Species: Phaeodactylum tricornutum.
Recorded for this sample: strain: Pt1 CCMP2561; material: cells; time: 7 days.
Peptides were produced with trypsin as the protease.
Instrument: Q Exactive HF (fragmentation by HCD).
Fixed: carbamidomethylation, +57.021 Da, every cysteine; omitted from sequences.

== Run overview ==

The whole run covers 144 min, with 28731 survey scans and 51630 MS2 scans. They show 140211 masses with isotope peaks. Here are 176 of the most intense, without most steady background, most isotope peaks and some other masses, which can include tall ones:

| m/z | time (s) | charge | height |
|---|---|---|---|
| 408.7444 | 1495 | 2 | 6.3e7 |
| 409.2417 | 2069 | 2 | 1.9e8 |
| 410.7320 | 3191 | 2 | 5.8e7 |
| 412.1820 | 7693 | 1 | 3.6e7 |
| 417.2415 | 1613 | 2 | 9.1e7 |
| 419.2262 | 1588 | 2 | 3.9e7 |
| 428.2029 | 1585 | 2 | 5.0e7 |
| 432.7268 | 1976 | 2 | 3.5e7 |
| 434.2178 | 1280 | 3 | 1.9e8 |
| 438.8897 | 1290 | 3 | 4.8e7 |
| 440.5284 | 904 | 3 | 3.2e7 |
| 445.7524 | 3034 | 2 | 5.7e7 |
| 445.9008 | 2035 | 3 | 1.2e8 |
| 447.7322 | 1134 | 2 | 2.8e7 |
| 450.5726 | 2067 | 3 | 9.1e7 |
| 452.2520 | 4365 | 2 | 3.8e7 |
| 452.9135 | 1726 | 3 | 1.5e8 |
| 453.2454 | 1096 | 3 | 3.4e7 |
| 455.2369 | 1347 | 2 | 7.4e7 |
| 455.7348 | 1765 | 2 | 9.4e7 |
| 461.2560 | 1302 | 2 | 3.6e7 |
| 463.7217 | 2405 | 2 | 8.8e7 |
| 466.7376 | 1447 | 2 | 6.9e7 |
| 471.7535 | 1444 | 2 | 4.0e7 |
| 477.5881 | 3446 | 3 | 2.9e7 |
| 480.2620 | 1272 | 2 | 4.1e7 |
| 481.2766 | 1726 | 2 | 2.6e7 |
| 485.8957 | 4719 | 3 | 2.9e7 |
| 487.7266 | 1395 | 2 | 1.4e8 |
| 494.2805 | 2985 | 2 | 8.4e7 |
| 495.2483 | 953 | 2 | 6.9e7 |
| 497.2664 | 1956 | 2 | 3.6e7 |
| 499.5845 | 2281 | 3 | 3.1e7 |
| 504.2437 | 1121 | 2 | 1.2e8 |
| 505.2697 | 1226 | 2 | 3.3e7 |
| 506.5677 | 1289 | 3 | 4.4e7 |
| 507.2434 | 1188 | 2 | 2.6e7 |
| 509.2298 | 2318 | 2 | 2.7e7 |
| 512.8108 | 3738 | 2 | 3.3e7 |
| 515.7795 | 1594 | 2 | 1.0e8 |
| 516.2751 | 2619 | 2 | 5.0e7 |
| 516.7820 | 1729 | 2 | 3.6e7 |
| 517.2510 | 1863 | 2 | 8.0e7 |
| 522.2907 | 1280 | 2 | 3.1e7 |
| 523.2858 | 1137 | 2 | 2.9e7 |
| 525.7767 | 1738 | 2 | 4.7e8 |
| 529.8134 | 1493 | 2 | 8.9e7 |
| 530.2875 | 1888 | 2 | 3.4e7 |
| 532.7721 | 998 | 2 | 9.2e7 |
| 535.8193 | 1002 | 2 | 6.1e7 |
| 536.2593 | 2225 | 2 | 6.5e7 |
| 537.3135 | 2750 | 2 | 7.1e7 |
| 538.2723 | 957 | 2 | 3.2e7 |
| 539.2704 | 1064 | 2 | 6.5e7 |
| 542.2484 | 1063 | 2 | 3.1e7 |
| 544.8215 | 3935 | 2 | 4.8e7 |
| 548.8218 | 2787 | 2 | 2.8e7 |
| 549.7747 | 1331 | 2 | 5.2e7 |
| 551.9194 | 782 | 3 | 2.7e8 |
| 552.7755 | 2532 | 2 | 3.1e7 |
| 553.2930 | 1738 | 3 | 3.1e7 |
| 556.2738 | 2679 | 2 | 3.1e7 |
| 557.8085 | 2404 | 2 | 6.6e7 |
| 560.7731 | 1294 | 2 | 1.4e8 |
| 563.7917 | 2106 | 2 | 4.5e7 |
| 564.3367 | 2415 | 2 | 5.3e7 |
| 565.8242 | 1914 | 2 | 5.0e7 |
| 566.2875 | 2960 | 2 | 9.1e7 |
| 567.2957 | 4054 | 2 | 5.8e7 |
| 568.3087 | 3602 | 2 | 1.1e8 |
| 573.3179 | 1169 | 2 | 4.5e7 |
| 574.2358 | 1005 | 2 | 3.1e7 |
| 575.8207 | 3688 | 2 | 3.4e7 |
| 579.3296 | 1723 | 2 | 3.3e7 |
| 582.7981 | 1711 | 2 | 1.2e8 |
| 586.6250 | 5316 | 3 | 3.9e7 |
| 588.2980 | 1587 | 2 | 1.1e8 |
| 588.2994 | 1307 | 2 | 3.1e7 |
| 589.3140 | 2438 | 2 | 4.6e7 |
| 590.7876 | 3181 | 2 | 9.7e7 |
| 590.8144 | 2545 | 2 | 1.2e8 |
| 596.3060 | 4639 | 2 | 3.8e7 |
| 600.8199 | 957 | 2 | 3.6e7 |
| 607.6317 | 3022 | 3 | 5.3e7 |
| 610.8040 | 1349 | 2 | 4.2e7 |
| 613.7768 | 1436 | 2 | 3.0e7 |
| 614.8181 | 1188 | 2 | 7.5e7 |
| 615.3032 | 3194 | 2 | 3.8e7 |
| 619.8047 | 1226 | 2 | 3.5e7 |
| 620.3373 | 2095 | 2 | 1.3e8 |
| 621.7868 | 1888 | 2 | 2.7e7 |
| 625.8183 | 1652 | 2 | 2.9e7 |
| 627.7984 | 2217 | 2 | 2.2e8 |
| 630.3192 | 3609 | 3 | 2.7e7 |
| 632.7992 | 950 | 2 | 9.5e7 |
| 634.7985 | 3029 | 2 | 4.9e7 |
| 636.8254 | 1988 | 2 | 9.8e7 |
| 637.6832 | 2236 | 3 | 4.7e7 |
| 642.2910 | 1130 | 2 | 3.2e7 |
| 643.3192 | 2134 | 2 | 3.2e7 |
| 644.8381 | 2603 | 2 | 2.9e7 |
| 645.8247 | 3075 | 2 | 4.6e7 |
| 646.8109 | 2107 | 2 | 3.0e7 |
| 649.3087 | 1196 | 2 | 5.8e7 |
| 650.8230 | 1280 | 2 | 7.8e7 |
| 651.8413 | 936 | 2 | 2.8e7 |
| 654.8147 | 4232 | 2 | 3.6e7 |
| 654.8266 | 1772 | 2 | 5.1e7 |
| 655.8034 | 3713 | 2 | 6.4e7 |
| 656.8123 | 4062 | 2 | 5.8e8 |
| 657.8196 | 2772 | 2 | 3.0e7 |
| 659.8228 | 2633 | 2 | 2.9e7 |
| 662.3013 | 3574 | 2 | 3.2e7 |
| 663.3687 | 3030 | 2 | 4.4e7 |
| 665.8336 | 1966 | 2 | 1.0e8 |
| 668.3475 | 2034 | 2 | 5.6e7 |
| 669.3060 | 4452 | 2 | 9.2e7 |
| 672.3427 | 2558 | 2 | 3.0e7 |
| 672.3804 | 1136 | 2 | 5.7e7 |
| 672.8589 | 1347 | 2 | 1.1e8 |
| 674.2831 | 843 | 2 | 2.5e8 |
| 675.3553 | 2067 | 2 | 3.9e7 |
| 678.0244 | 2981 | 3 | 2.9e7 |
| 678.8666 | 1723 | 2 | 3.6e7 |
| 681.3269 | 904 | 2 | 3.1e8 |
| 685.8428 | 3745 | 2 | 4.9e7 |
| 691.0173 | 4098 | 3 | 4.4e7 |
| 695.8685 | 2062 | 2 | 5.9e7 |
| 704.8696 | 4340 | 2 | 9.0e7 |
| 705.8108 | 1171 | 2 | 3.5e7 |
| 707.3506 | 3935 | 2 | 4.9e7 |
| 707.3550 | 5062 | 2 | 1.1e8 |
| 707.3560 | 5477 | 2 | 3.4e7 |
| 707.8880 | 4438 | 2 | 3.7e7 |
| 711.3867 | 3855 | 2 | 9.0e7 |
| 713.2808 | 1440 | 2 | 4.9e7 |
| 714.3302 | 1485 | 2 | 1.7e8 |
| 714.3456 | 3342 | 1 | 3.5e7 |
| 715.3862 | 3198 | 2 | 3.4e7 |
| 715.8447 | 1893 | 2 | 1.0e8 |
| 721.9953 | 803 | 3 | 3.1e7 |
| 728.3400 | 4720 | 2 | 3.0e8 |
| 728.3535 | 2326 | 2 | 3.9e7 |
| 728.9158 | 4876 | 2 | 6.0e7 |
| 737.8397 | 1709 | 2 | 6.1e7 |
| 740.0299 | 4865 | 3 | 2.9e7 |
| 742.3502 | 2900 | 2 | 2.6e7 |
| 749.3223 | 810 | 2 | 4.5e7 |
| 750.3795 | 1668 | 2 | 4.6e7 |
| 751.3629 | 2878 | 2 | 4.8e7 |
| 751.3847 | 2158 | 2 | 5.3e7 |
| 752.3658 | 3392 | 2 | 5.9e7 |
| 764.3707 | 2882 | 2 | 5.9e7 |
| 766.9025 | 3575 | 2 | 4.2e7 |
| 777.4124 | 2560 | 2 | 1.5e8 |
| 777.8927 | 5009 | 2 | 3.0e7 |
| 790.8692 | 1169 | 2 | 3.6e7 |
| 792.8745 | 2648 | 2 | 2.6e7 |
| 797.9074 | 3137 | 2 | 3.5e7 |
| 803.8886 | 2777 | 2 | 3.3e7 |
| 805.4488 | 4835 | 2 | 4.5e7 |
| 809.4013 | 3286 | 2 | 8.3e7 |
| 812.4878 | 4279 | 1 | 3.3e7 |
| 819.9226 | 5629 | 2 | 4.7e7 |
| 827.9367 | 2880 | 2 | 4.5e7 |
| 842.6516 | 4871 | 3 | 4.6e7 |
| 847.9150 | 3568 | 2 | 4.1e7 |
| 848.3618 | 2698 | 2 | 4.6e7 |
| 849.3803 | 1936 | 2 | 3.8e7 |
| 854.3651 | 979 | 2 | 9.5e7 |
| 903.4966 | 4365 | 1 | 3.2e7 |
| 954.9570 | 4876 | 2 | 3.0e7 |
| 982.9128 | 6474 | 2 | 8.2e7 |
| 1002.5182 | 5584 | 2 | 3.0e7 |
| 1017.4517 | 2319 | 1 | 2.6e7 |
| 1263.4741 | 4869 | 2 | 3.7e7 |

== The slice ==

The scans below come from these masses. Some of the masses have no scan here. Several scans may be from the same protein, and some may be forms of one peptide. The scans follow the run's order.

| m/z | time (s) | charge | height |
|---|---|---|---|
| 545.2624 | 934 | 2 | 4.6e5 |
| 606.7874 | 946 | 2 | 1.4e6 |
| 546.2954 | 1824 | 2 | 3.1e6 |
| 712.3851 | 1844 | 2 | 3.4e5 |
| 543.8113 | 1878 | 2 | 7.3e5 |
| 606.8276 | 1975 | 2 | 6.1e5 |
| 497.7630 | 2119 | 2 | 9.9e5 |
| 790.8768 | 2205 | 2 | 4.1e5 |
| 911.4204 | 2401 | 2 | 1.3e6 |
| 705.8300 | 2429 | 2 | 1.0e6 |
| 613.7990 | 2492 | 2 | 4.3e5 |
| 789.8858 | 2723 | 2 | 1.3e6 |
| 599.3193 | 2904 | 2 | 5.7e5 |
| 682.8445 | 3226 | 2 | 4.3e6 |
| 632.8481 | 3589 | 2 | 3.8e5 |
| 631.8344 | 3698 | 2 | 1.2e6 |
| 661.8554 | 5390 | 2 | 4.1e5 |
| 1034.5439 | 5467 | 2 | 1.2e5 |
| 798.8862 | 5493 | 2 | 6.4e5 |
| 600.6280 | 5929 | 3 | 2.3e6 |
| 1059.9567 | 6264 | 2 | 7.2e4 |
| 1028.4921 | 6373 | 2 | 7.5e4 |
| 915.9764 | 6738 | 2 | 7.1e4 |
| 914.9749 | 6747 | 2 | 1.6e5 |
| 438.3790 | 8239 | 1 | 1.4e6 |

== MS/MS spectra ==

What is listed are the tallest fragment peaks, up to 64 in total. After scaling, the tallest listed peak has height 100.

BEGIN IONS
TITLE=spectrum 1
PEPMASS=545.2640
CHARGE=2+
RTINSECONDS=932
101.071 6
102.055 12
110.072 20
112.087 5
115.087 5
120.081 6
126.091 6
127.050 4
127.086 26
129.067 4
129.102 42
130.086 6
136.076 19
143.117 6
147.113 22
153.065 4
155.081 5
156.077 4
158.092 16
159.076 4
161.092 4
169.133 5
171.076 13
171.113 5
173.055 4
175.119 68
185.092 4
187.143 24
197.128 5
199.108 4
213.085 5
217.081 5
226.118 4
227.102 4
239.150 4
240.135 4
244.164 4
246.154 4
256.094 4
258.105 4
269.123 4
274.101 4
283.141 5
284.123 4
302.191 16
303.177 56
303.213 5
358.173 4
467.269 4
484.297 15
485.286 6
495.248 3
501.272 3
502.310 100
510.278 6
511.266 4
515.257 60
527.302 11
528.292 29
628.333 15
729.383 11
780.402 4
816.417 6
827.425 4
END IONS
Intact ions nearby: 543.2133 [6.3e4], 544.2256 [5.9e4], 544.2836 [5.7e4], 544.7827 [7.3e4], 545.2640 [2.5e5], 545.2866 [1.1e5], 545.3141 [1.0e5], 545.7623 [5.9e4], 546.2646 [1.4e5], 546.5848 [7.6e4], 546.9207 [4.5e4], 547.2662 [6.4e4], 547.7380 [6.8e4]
Marked peaks: 175.119: y1; 515.257: y5; 303.177: y3; 158.092: y1-NH3; 628.333: y6; 729.383: y7; 816.417: y8; 112.087: R-NH3 immonium; 274.101: b3; 173.055: b2; 284.123: int PDA; 256.094: b3-H2O
Best match: GDTSTIPDAGR
Match confidence: near certain
Protein: SET domain-containing protein (PHATRDRAFT_42606, B7FNW8)

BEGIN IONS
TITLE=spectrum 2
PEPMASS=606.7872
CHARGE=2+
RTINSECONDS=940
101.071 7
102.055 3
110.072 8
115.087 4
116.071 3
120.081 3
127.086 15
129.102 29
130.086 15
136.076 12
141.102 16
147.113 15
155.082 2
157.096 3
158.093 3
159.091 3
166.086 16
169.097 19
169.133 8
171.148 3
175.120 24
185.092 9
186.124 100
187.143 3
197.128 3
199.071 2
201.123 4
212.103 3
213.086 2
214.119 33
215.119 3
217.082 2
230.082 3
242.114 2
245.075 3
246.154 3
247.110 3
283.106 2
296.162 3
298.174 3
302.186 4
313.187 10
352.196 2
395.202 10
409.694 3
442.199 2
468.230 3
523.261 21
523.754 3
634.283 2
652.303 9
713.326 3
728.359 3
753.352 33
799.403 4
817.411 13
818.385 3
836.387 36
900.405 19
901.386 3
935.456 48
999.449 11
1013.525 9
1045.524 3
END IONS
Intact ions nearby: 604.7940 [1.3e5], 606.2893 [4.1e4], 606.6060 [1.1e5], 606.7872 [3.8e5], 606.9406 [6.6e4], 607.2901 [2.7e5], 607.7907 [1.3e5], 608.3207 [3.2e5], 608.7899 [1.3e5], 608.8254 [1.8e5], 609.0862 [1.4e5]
Marked peaks: 186.124: a2; 935.456: y8-CH4SO; 836.387: y7-CH4SO; 214.119: b2; 753.352: y6; 175.120: y1; 523.261: y4; 900.405: y7; 136.076: Y immonium; 999.449: y8; 395.202: y3; 313.187: b3; 652.303: y5; 101.071: Q immonium; 215.119: b2 iso1; 247.110: int VM[Oxidation]; 102.055: E immonium; 158.093: y1-NH3; 818.385: b7; 296.162: b3-NH3; 634.283: y5-H2O
Best match: NVVM[Oxidation]TEQGYR
Match confidence: near certain
Protein: Protein translocase subunit SecA (secA, B7FNY2)

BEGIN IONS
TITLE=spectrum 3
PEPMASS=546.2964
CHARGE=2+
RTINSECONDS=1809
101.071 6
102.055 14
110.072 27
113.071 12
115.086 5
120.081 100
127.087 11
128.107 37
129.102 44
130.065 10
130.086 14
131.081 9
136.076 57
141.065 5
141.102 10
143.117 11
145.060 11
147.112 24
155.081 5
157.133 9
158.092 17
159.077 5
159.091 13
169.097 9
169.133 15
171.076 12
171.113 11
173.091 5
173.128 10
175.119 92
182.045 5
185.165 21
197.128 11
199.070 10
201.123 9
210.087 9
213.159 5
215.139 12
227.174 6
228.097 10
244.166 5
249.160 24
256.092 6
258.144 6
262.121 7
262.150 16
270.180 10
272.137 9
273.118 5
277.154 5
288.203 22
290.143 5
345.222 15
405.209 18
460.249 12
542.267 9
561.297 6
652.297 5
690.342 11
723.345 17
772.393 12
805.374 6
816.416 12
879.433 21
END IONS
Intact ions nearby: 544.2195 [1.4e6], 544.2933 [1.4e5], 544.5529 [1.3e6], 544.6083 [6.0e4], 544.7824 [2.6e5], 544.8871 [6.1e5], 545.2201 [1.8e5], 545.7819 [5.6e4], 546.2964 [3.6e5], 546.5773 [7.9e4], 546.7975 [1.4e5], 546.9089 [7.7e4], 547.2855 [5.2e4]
Marked peaks: 175.119: y1; 136.076: Y immonium; 185.165: a2; 879.433: y8; 158.092: y1-NH3; 723.345: y6; 102.055: E immonium; 270.180: b3; 805.374: y7-NH3; 101.071: Q immonium; 213.159: b2; 652.297: y5
Best match: VLGVAGYEQR
Match confidence: near certain
Protein: Uncharacterized protein (PTTT1_LOCUS29777, A0A8J9TPZ3)

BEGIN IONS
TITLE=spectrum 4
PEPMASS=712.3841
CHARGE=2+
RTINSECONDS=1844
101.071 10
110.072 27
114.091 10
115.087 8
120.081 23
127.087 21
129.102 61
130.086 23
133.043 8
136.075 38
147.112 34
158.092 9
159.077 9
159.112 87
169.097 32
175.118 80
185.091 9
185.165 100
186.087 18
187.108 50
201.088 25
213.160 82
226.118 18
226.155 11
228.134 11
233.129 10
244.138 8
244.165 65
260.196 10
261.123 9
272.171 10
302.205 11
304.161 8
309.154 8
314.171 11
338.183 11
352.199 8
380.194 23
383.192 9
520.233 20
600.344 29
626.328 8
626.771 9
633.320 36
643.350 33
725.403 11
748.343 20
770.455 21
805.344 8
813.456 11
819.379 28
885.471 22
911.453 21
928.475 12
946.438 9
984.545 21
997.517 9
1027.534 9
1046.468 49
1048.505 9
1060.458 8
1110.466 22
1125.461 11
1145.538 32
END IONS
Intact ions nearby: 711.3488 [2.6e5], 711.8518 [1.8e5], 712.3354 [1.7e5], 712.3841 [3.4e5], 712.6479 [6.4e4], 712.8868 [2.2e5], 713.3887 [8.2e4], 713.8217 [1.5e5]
Marked peaks: 175.118: y1; 201.088: b2; 314.171: b3; 725.403: y6; 272.171: y2; 158.092: y1-NH3; 997.517: y9
Best match: AELLNASPK[Carbamyl]NAPR
Match confidence: toss-up
Protein: Protein translocase subunit SecA (secA, B7FNY2), if the peptide is right

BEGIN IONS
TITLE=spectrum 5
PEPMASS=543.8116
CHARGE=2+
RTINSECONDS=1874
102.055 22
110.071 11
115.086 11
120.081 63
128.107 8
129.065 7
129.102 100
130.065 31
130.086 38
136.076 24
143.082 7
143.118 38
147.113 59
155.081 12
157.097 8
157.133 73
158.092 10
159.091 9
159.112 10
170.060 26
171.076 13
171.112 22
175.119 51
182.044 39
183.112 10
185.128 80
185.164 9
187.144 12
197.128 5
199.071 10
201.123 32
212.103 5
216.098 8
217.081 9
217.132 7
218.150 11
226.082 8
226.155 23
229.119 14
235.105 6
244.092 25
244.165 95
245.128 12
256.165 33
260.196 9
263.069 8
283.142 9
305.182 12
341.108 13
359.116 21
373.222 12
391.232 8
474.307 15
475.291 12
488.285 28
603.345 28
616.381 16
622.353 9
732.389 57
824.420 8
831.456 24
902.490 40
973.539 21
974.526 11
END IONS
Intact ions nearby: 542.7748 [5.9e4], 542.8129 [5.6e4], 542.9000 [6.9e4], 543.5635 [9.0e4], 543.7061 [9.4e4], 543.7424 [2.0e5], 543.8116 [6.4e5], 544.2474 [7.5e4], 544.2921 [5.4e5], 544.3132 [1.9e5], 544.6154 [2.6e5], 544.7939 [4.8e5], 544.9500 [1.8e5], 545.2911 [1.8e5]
Marked peaks: 185.128: b2; 157.133: a2; 732.389: y6; 175.119: y1; 902.490: y8; 256.165: b3; 603.345: y5; 831.456: y7; 102.055: E immonium; 973.539: y9; 474.307: y4; 158.092: y1-NH3
Best match: LAAVEETVVR
Match confidence: near certain
Protein: Uncharacterized protein (PTTT1_LOCUS29777, A0A8J9TPZ3)

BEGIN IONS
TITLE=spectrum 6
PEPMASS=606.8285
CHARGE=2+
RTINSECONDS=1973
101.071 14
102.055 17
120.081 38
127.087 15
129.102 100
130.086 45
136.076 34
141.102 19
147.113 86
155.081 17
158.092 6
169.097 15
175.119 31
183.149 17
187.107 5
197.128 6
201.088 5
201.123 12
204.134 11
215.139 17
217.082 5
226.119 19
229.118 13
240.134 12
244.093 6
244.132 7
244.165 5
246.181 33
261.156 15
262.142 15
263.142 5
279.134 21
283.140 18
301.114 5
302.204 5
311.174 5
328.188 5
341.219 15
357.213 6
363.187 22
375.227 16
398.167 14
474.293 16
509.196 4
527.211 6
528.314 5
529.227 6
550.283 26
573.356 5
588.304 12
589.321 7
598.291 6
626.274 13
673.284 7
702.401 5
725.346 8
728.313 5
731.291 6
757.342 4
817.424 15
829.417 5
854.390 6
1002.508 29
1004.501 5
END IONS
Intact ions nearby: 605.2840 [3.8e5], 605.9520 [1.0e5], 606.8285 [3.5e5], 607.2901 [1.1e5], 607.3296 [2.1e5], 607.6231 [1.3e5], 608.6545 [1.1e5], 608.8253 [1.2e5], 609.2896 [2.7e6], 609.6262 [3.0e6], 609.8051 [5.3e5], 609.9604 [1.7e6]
Marked peaks: 129.102: y1-H2O; 147.113: y1; 130.086: y1-NH3; 246.181: y2; 1002.508: y9; 550.283: y10²⁺; 283.140: int PGQ; 183.149: a2; 102.055: E immonium; 375.227: y3; 474.293: y4; 817.424: y7; 101.071: Q immonium; 398.167: int PGQD; 626.274: int PGQDEV; 527.211: int PGQDE; 357.213: y3-H2O; 702.401: y6; 573.356: y5; 301.114: int GQD; 328.188: int EVV
Best match: LPGQDEVVEVK
Match confidence: near certain
Protein: SET domain-containing protein (PHATRDRAFT_42606, B7FNW8)

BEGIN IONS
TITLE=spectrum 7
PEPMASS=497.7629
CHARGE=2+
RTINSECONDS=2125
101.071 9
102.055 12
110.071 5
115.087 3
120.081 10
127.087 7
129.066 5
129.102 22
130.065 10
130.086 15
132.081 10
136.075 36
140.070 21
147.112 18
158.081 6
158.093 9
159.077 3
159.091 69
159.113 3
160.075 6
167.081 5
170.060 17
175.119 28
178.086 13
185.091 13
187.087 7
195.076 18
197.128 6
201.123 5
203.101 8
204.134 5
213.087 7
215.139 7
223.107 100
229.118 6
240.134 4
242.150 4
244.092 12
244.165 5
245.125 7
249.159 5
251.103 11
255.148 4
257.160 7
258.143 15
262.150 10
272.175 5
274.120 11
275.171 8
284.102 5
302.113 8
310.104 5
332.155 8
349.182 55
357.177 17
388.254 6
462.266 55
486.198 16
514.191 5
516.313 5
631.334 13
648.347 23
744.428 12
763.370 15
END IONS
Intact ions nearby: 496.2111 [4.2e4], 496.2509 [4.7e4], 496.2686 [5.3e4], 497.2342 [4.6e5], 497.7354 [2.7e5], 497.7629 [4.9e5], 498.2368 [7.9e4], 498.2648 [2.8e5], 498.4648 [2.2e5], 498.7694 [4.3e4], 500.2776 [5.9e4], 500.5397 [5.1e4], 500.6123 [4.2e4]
Marked peaks: 223.107: a2; 136.075: Y immonium; 129.102: y1-H2O; 147.112: y1; 357.177: int LDQ; 258.143: y2-NH3; 130.086: y1-NH3; 631.334: y5; 744.428: y6; 251.103: b2; 101.071: Q immonium; 275.171: y2; 257.160: y2-H2O; 388.254: y3; 516.313: y4
Best match: SYLDQLQK
Match confidence: near certain
Protein: Protein translocase subunit SecA (secA, B7FNY2)

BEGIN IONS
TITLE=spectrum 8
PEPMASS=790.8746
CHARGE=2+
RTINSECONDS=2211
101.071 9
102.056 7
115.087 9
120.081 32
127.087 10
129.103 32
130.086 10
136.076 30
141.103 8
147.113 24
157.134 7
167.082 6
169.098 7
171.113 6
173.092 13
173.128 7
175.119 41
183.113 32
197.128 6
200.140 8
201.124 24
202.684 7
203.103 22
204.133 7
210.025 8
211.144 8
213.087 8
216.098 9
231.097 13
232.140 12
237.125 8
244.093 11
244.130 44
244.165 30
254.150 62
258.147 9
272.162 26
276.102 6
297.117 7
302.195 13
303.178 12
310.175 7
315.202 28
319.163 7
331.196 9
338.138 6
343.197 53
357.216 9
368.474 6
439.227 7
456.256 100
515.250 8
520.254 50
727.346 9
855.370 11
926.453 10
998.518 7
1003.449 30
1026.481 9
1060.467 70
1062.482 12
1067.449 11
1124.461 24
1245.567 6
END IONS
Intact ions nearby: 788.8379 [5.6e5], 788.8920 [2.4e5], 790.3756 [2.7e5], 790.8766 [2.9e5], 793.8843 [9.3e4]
Marked peaks: 456.256: y4-CH4SO; 1060.467: y10-CH4SO; 254.150: b3-H2O; 343.197: b4; 520.254: y4; 244.130: int TAA; 175.119: y1; 183.113: b2-H2O; 1003.449: y9-CH4SO; 136.076: Y immonium; 244.165: a3; 315.202: a4; 272.162: b3; 201.124: b2; 1124.461: y10; 1067.449: y9; 855.370: y7; 357.216: int TAAI; 173.128: a2
Best match: VTAAIGPDGYDPTM[Oxidation]R with an M+1 precursor
Match confidence: near certain
Protein: Uncharacterized protein (PTTT1_LOCUS14674, A0A8J9X217)

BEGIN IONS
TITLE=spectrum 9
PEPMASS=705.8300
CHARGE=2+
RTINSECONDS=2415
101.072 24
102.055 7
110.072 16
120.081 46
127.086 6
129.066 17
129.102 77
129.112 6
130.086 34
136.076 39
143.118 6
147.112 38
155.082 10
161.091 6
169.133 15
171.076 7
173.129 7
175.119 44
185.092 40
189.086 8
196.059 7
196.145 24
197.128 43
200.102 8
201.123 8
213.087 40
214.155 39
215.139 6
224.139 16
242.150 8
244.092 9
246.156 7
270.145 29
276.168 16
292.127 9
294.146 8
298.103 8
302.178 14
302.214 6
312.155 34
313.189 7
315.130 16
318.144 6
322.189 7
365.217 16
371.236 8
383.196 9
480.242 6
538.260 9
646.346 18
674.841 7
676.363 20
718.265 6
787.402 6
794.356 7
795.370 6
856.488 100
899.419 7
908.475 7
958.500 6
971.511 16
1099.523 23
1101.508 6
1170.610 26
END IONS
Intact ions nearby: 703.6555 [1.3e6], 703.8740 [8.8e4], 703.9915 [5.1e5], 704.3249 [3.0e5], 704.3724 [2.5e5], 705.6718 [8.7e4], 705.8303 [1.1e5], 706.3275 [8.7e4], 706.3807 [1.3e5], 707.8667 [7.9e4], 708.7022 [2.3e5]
Marked peaks: 129.102: y1-H2O; 120.081: F immonium; 213.087: b2; 185.092: a2; 136.076: Y immonium; 147.112: y1; 130.086: y1-NH3; 312.155: b3; 101.072: Q immonium; 1099.523: y9; 365.217: y3; 276.168: y2-H2O; 315.130: int NEA; 383.196: b4; 294.146: b3-H2O; 899.419: y7; 102.055: E immonium
Best match: DPVAEYQNEAFK
Match confidence: near certain
Protein: Protein translocase subunit SecA (secA, B7FNY2)
Further peaks fit a co-eluting peptide: QIAQDPLSSTPVR (2+), giving 175.119: y1; 242.150: b2; 313.189: b3; 856.488: y8; 971.511: y9; 1170.610: y11

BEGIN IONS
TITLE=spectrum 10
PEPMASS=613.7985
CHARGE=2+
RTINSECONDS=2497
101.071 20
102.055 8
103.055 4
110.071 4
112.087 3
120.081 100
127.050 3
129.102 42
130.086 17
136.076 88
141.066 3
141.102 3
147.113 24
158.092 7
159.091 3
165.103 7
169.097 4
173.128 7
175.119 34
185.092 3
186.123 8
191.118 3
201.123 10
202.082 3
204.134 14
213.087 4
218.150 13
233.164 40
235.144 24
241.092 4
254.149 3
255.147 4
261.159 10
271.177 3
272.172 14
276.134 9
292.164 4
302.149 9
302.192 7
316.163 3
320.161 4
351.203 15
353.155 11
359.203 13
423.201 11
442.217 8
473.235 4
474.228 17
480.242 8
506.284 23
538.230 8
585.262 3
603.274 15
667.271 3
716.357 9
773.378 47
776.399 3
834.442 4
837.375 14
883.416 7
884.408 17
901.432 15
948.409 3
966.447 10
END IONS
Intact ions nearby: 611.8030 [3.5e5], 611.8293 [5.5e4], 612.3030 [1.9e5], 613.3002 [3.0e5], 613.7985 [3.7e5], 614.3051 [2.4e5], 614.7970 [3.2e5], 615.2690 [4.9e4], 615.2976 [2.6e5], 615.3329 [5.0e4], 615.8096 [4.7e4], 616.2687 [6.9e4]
Marked peaks: 120.081: F immonium; 773.378: y7-CH4SO; 233.164: a2; 175.119: y1; 101.071: Q immonium; 474.228: y4-CH4SO; 901.432: y8-CH4SO; 603.274: y5-CH4SO; 837.375: y7; 359.203: y3-CH4SO; 423.201: y3; 261.159: b2; 716.357: y6-CH4SO; 102.055: E immonium; 538.230: y4; 158.092: y1-NH3; 948.409: y8-NH3; 667.271: y5; 112.087: R-NH3 immonium
Best match: LFQGLEDTM[Oxidation]R with an M+1 precursor
Match confidence: likely
Protein: Protein translocase subunit SecA (secA, B7FNY2), if the peptide is right

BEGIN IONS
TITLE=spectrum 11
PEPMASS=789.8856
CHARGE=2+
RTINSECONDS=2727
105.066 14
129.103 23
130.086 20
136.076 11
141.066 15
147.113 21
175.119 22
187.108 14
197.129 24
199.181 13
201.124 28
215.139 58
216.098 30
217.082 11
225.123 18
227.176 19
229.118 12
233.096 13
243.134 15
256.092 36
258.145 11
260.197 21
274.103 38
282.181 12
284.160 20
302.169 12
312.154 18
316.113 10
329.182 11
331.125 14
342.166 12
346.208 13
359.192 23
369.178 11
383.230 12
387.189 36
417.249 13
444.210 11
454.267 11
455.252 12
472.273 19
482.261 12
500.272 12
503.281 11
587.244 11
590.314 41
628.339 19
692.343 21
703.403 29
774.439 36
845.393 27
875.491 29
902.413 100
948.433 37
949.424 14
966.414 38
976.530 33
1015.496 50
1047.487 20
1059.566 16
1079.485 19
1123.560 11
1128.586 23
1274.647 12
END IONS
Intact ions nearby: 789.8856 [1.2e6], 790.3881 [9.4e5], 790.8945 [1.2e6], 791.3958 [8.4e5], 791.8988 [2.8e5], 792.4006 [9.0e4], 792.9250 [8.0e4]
Marked peaks: 902.413: y9-CH4SO; 1015.496: y10-CH4SO; 966.414: y9; 274.103: b3; 256.092: b3-H2O; 387.189: b4; 845.393: y8-CH4SO; 359.192: a4; 1128.586: y11-CH4SO; 175.119: y1; 692.343: y6; 1079.485: y10; 628.339: y6-CH4SO; 141.066: b2-H2O; 500.272: b5; 482.261: b5-H2O; 369.178: b4-H2O
Best match: GTDILLGGCPTTM[Oxidation]AR
Match confidence: very likely
Protein: Protein translocase subunit SecA (secA, B7FNY2)

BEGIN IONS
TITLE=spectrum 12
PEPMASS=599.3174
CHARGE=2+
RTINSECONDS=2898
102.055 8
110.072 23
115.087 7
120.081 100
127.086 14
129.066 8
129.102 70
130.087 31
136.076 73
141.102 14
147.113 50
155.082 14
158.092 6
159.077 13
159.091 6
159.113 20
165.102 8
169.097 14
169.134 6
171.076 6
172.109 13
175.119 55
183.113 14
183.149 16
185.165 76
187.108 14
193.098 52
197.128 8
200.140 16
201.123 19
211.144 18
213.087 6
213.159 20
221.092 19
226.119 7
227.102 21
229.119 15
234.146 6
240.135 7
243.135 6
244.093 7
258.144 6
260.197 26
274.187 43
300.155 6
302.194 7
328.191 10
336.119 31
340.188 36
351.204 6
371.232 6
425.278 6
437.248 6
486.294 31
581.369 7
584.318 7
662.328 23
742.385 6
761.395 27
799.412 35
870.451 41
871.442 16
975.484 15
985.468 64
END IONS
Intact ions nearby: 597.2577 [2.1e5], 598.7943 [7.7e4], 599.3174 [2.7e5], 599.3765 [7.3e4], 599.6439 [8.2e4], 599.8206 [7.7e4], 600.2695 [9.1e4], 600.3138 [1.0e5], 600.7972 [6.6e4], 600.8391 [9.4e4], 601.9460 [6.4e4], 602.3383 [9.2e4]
Marked peaks: 120.081: F immonium; 185.165: a2; 136.076: Y immonium; 985.468: y9; 175.119: y1; 870.451: y8; 799.412: y7; 761.395: b8; 213.159: b2; 328.191: b3; 244.093: int DAG; 584.318: y4; 437.248: y3; 158.092: y1-NH3; 300.155: int LDA; 742.385: y6
Best match: VLDAGGTFVYR
Match confidence: near certain
Protein: SET domain-containing protein (PHATRDRAFT_42606, B7FNW8)

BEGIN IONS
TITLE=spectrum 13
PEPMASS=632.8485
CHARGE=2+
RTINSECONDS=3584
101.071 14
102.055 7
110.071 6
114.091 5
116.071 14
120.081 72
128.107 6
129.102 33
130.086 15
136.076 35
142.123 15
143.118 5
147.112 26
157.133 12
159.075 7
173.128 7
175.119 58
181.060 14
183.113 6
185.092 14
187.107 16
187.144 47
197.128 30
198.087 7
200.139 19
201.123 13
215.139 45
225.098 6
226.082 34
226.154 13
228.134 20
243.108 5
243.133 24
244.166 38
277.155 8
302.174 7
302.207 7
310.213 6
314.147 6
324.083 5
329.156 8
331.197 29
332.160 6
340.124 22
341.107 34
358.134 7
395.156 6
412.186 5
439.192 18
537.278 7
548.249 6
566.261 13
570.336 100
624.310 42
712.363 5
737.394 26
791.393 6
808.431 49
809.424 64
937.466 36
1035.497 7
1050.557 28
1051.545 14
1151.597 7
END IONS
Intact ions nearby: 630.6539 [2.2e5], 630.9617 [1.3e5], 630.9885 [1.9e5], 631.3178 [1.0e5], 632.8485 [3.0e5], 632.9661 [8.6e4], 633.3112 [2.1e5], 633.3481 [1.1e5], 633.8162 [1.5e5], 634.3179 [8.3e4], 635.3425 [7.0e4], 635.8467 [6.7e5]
Marked peaks: 175.119: y1; 808.431: y7; 187.144: a2; 215.139: b2; 624.310: y5; 937.466: y8; 136.076: Y immonium; 197.128: b2-H2O; 1050.557: y9; 737.394: y6; 101.071: Q immonium; 537.278: y4; 1151.597: y10; 102.055: E immonium; 310.213: b3-H2O
Best match: ITLEALSYQAR
Match confidence: near certain
Protein: Uncharacterized protein (PHATRDRAFT_45332, B7FXB4)

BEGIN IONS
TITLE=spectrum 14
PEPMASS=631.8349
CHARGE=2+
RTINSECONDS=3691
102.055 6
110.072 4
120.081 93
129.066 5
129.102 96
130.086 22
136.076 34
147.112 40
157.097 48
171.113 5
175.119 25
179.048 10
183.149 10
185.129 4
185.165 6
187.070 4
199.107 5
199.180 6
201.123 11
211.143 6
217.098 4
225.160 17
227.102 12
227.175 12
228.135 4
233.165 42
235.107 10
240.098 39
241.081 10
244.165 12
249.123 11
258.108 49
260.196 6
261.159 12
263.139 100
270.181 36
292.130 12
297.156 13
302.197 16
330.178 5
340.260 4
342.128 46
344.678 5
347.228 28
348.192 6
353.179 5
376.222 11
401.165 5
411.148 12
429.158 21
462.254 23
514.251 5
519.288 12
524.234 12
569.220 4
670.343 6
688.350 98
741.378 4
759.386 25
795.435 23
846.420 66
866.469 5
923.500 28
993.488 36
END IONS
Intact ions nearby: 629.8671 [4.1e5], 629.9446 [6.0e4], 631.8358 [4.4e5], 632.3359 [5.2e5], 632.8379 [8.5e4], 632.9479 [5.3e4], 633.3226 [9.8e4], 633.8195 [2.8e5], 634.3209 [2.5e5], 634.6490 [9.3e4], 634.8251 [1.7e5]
Marked peaks: 688.350: y6; 129.102: a2; 120.081: F immonium; 846.420: y8; 157.097: b2; 342.128: int PED; 233.165: int LF-CO; 147.112: y1; 993.488: y9; 270.181: b3; 347.228: y3; 759.386: y7; 462.254: y4; 130.086: y1-NH3; 429.158: int PEDS; 227.102: int PE; 261.159: int LF; 201.123: int SL; 235.107: int FS; 670.343: y6-H2O; 102.055: E immonium; 348.192: int LFS; 260.196: y2; 199.107: int PE-CO; 344.678: y6²⁺; 330.178: int LFS-H2O; 217.098: int FS-H2O; 741.378: y7-H2O
Best match: GVLFSAPEDSLK
Match confidence: near certain
Protein: Protein translocase subunit SecA (secA, B7FNY2)

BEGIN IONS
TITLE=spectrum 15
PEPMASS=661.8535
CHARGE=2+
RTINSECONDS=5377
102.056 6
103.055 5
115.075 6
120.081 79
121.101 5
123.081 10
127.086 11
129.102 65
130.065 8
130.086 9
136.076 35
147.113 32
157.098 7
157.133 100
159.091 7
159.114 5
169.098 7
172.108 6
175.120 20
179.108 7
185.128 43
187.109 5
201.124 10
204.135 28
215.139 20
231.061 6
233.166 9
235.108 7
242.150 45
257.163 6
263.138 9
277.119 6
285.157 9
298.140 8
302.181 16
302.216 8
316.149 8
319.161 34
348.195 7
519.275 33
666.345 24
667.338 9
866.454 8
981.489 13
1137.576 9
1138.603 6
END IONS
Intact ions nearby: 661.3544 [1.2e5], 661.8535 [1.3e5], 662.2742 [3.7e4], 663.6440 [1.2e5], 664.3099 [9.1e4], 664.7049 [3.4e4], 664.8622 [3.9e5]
Marked peaks: 157.133: a2; 120.081: F immonium; 129.102: y1-H2O; 242.150: b3; 185.128: b2; 319.161: y3; 519.275: y5; 147.113: y1; 204.135: y2; 666.345: y6; 981.489: y9; 201.124: int SL; 130.086: y1-NH3; 1137.576: y11; 316.149: int DSL; 298.140: int DSL-H2O; 866.454: y8; 235.108: int FS; 157.098: int GV; 187.109: y2-NH3
Best match: ALGVDSLFSIDGK with an M+1 precursor
Match confidence: near certain
Protein: Protein translocase subunit SecA (secA, B7FNY2)

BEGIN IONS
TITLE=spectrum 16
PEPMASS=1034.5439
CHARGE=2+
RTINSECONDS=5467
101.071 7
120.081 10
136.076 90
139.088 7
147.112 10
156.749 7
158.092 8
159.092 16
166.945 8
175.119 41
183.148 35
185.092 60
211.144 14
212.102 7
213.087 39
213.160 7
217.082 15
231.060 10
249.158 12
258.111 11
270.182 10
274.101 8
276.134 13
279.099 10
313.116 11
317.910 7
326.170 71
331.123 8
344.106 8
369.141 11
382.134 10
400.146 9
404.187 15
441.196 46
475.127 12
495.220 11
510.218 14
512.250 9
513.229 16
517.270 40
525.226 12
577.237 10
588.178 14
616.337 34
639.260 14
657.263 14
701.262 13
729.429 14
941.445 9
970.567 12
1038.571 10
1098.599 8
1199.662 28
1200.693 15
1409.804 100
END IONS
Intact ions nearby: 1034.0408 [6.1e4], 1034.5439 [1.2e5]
Marked peaks: -
Best match: unassigned
Several fragments fit a peptide of similar m/z: DPLDSEPITQQLIVINDR (2+), giving 175.119: y1; 213.087: b2; 326.170: b3; 404.187: y3; 441.196: b4; 517.270: y4; 616.337: y5; 729.429: y6; 970.567: y8; 1409.804: y12

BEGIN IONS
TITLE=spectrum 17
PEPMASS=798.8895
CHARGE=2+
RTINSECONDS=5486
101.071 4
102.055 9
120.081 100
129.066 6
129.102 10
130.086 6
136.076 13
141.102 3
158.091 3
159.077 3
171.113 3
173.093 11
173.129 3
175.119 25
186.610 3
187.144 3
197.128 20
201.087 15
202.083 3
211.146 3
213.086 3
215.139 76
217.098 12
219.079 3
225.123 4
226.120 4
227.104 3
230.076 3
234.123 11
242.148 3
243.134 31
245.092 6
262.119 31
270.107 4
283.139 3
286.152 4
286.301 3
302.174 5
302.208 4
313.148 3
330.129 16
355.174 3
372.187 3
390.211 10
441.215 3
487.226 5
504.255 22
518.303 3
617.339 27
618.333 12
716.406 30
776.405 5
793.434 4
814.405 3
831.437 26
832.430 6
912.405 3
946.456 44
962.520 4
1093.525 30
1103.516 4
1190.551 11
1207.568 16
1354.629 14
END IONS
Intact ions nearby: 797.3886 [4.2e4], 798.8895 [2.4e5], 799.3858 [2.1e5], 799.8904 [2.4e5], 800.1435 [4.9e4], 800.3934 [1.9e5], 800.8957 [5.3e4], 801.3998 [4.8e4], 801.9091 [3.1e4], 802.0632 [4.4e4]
Marked peaks: 120.081: F immonium; 215.139: a2; 946.456: y8; 243.134: b2; 262.119: int FN; 716.406: y6; 1093.525: b9; 617.339: y5; 831.437: y7; 175.119: y1; 504.255: b4; 1207.568: b10; 330.129: int DDV; 1354.629: y11; 1190.551: b10-NH3; 234.123: int FN-CO; 390.211: y3; 102.055: a1; 487.226: b4-NH3; 225.123: b2-H2O; 101.071: Q immonium; 286.152: y2-NH3; 158.091: y1-NH3; 372.187: b3-H2O; 814.405: y7-NH3; 202.083: int NS
Best match: EIFNFDDVLNSQR
Match confidence: near certain
Protein: Protein translocase subunit SecA (secA, B7FNY2)

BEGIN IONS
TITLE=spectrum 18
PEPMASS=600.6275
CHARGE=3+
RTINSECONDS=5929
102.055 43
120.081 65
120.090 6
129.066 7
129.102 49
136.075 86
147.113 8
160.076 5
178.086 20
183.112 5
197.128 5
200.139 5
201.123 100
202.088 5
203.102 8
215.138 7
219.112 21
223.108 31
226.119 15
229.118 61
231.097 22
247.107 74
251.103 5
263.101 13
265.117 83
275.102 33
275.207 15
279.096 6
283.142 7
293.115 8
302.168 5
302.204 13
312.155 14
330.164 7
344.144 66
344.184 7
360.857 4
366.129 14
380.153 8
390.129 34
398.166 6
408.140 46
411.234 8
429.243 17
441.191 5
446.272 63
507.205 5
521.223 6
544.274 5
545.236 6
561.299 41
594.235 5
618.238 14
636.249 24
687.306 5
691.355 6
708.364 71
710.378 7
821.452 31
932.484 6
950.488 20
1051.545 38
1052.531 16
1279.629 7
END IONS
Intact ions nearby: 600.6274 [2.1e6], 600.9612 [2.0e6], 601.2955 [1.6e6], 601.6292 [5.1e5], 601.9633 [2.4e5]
Marked peaks: -
Best match: no reliable match

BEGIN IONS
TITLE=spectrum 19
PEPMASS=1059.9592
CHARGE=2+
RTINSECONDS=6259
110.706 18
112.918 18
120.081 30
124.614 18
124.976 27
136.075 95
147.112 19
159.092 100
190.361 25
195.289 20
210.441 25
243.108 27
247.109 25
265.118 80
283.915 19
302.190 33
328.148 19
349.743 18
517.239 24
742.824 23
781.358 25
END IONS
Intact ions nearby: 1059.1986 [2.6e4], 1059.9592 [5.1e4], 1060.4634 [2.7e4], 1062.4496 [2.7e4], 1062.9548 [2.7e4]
Marked peaks: -
Best match: unidentified

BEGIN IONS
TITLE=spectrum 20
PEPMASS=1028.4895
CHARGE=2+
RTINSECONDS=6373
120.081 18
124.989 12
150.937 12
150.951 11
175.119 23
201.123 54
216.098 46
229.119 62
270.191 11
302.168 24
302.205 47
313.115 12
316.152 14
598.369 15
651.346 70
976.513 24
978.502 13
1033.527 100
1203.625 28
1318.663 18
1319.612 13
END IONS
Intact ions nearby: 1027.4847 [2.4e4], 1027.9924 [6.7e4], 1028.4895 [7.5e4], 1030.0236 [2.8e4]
Marked peaks: 1033.527: y9; 651.346: y5; 229.119: b2; 201.123: a2; 216.098: int SQ; 1203.625: y11; 976.513: y8; 175.119: y1; 120.081: F immonium; 1318.663: y12; 316.152: b3; 270.191: y2-H2O
Best match: DLSQYEDGIGPLDFESLR with an M+2 precursor
Match confidence: very likely
Protein: Uncharacterized protein (PHATRDRAFT_45332, B7FXB4)

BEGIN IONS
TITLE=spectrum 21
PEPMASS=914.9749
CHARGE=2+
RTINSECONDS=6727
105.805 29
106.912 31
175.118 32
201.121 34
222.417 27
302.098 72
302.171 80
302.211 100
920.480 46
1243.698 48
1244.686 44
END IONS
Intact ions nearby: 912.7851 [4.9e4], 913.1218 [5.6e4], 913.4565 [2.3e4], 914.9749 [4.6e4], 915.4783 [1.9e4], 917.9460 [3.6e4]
Marked peaks: 302.098: b3; 1243.698: y11; 920.480: y8; 175.118: y1
Best match: GEDINGPLLEEAFAVVR
Match confidence: very likely
Protein: Protein translocase subunit SecA (secA, B7FNY2)

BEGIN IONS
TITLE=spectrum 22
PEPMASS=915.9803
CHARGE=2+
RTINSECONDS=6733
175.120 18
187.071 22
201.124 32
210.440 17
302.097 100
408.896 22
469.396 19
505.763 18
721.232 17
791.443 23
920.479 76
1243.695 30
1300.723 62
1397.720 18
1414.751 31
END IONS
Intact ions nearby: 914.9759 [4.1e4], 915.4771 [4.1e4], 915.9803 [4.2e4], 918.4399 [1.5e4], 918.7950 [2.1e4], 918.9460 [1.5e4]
Marked peaks: 302.097: b3; 920.479: y8; 1300.723: y12; 1414.751: y13; 1243.695: y11; 791.443: y7; 187.071: b2; 1397.720: y13-NH3; 175.120: y1
Best match: GEDINGPLLEEAFAVVR with an M+2 precursor
Match confidence: near certain
Protein: Protein translocase subunit SecA (secA, B7FNY2)

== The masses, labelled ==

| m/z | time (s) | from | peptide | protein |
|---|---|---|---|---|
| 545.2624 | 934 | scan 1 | GDTSTIPDAGR | SET domain-containing protein (B7FNW8) |
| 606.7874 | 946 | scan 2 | NVVM[Oxidation]TEQGYR | secA |
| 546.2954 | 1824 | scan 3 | VLGVAGYEQR | Uncharacterized protein (A0A8J9TPZ3) |
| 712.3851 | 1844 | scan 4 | AELLNASPK[Carbamyl]NAPR (only a guess) | secA, if the peptide is right |
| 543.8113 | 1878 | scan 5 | LAAVEETVVR | Uncharacterized protein (A0A8J9TPZ3) |
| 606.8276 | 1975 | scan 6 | LPGQDEVVEVK | SET domain-containing protein (B7FNW8) |
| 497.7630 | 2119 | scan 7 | SYLDQLQK | secA |
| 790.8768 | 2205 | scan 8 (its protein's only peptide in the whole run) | VTAAIGPDGYDPTM[Oxidation]R with an M+1 precursor | Uncharacterized protein (A0A8J9X217) (rests on one peptide) |
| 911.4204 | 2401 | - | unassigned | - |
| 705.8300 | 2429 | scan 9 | DPVAEYQNEAFK | secA |
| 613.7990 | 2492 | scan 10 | LFQGLEDTM[Oxidation]R with an M+1 precursor (uncertain) | secA, if the peptide is right |
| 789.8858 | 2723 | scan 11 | GTDILLGGCPTTM[Oxidation]AR | secA |
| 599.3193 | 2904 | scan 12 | VLDAGGTFVYR | SET domain-containing protein (B7FNW8) |
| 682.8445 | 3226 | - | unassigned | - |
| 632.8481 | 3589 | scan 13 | ITLEALSYQAR | Uncharacterized protein (B7FXB4) |
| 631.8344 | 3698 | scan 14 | GVLFSAPEDSLK | secA |
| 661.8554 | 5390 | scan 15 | ALGVDSLFSIDGK with an M+1 precursor | secA |
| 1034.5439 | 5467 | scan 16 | unassigned | - |
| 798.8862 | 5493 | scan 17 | EIFNFDDVLNSQR | secA |
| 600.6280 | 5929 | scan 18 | unassigned | - |
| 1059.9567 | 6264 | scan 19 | unassigned | - |
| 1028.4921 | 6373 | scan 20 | DLSQYEDGIGPLDFESLR with an M+2 precursor | Uncharacterized protein (B7FXB4) |
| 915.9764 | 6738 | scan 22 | GEDINGPLLEEAFAVVR with an M+2 precursor | secA |
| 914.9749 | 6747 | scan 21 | GEDINGPLLEEAFAVVR | secA |
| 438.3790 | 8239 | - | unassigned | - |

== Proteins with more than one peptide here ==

- Scans 1, 6 and 12: 3 peptides of SET domain-containing protein (PHATRDRAFT_42606, B7FNW8). These scans cover residues 266-276, 299-309 and 576-586 of its 630 residues.
- Scans 2, 7, 9, 11, 14, 15, 17, 21 and 22: 8 peptides of Protein translocase subunit SecA (secA, B7FNY2). These scans cover residues 19-26, 60-76, 269-278, 283-295, 514-528, 731-743, 752-763 and 892-903 of its 935 residues. Scans 4 and 10 may belong here too.
- Scans 3 and 5: 2 peptides of Uncharacterized protein (PTTT1_LOCUS29777, A0A8J9TPZ3). These scans cover residues 90-99 and 185-194 of its 251 residues.
- Scans 13 and 20: 2 peptides of Uncharacterized protein (PHATRDRAFT_45332, B7FXB4). These scans cover residues 75-85 and 179-196 of its 247 residues.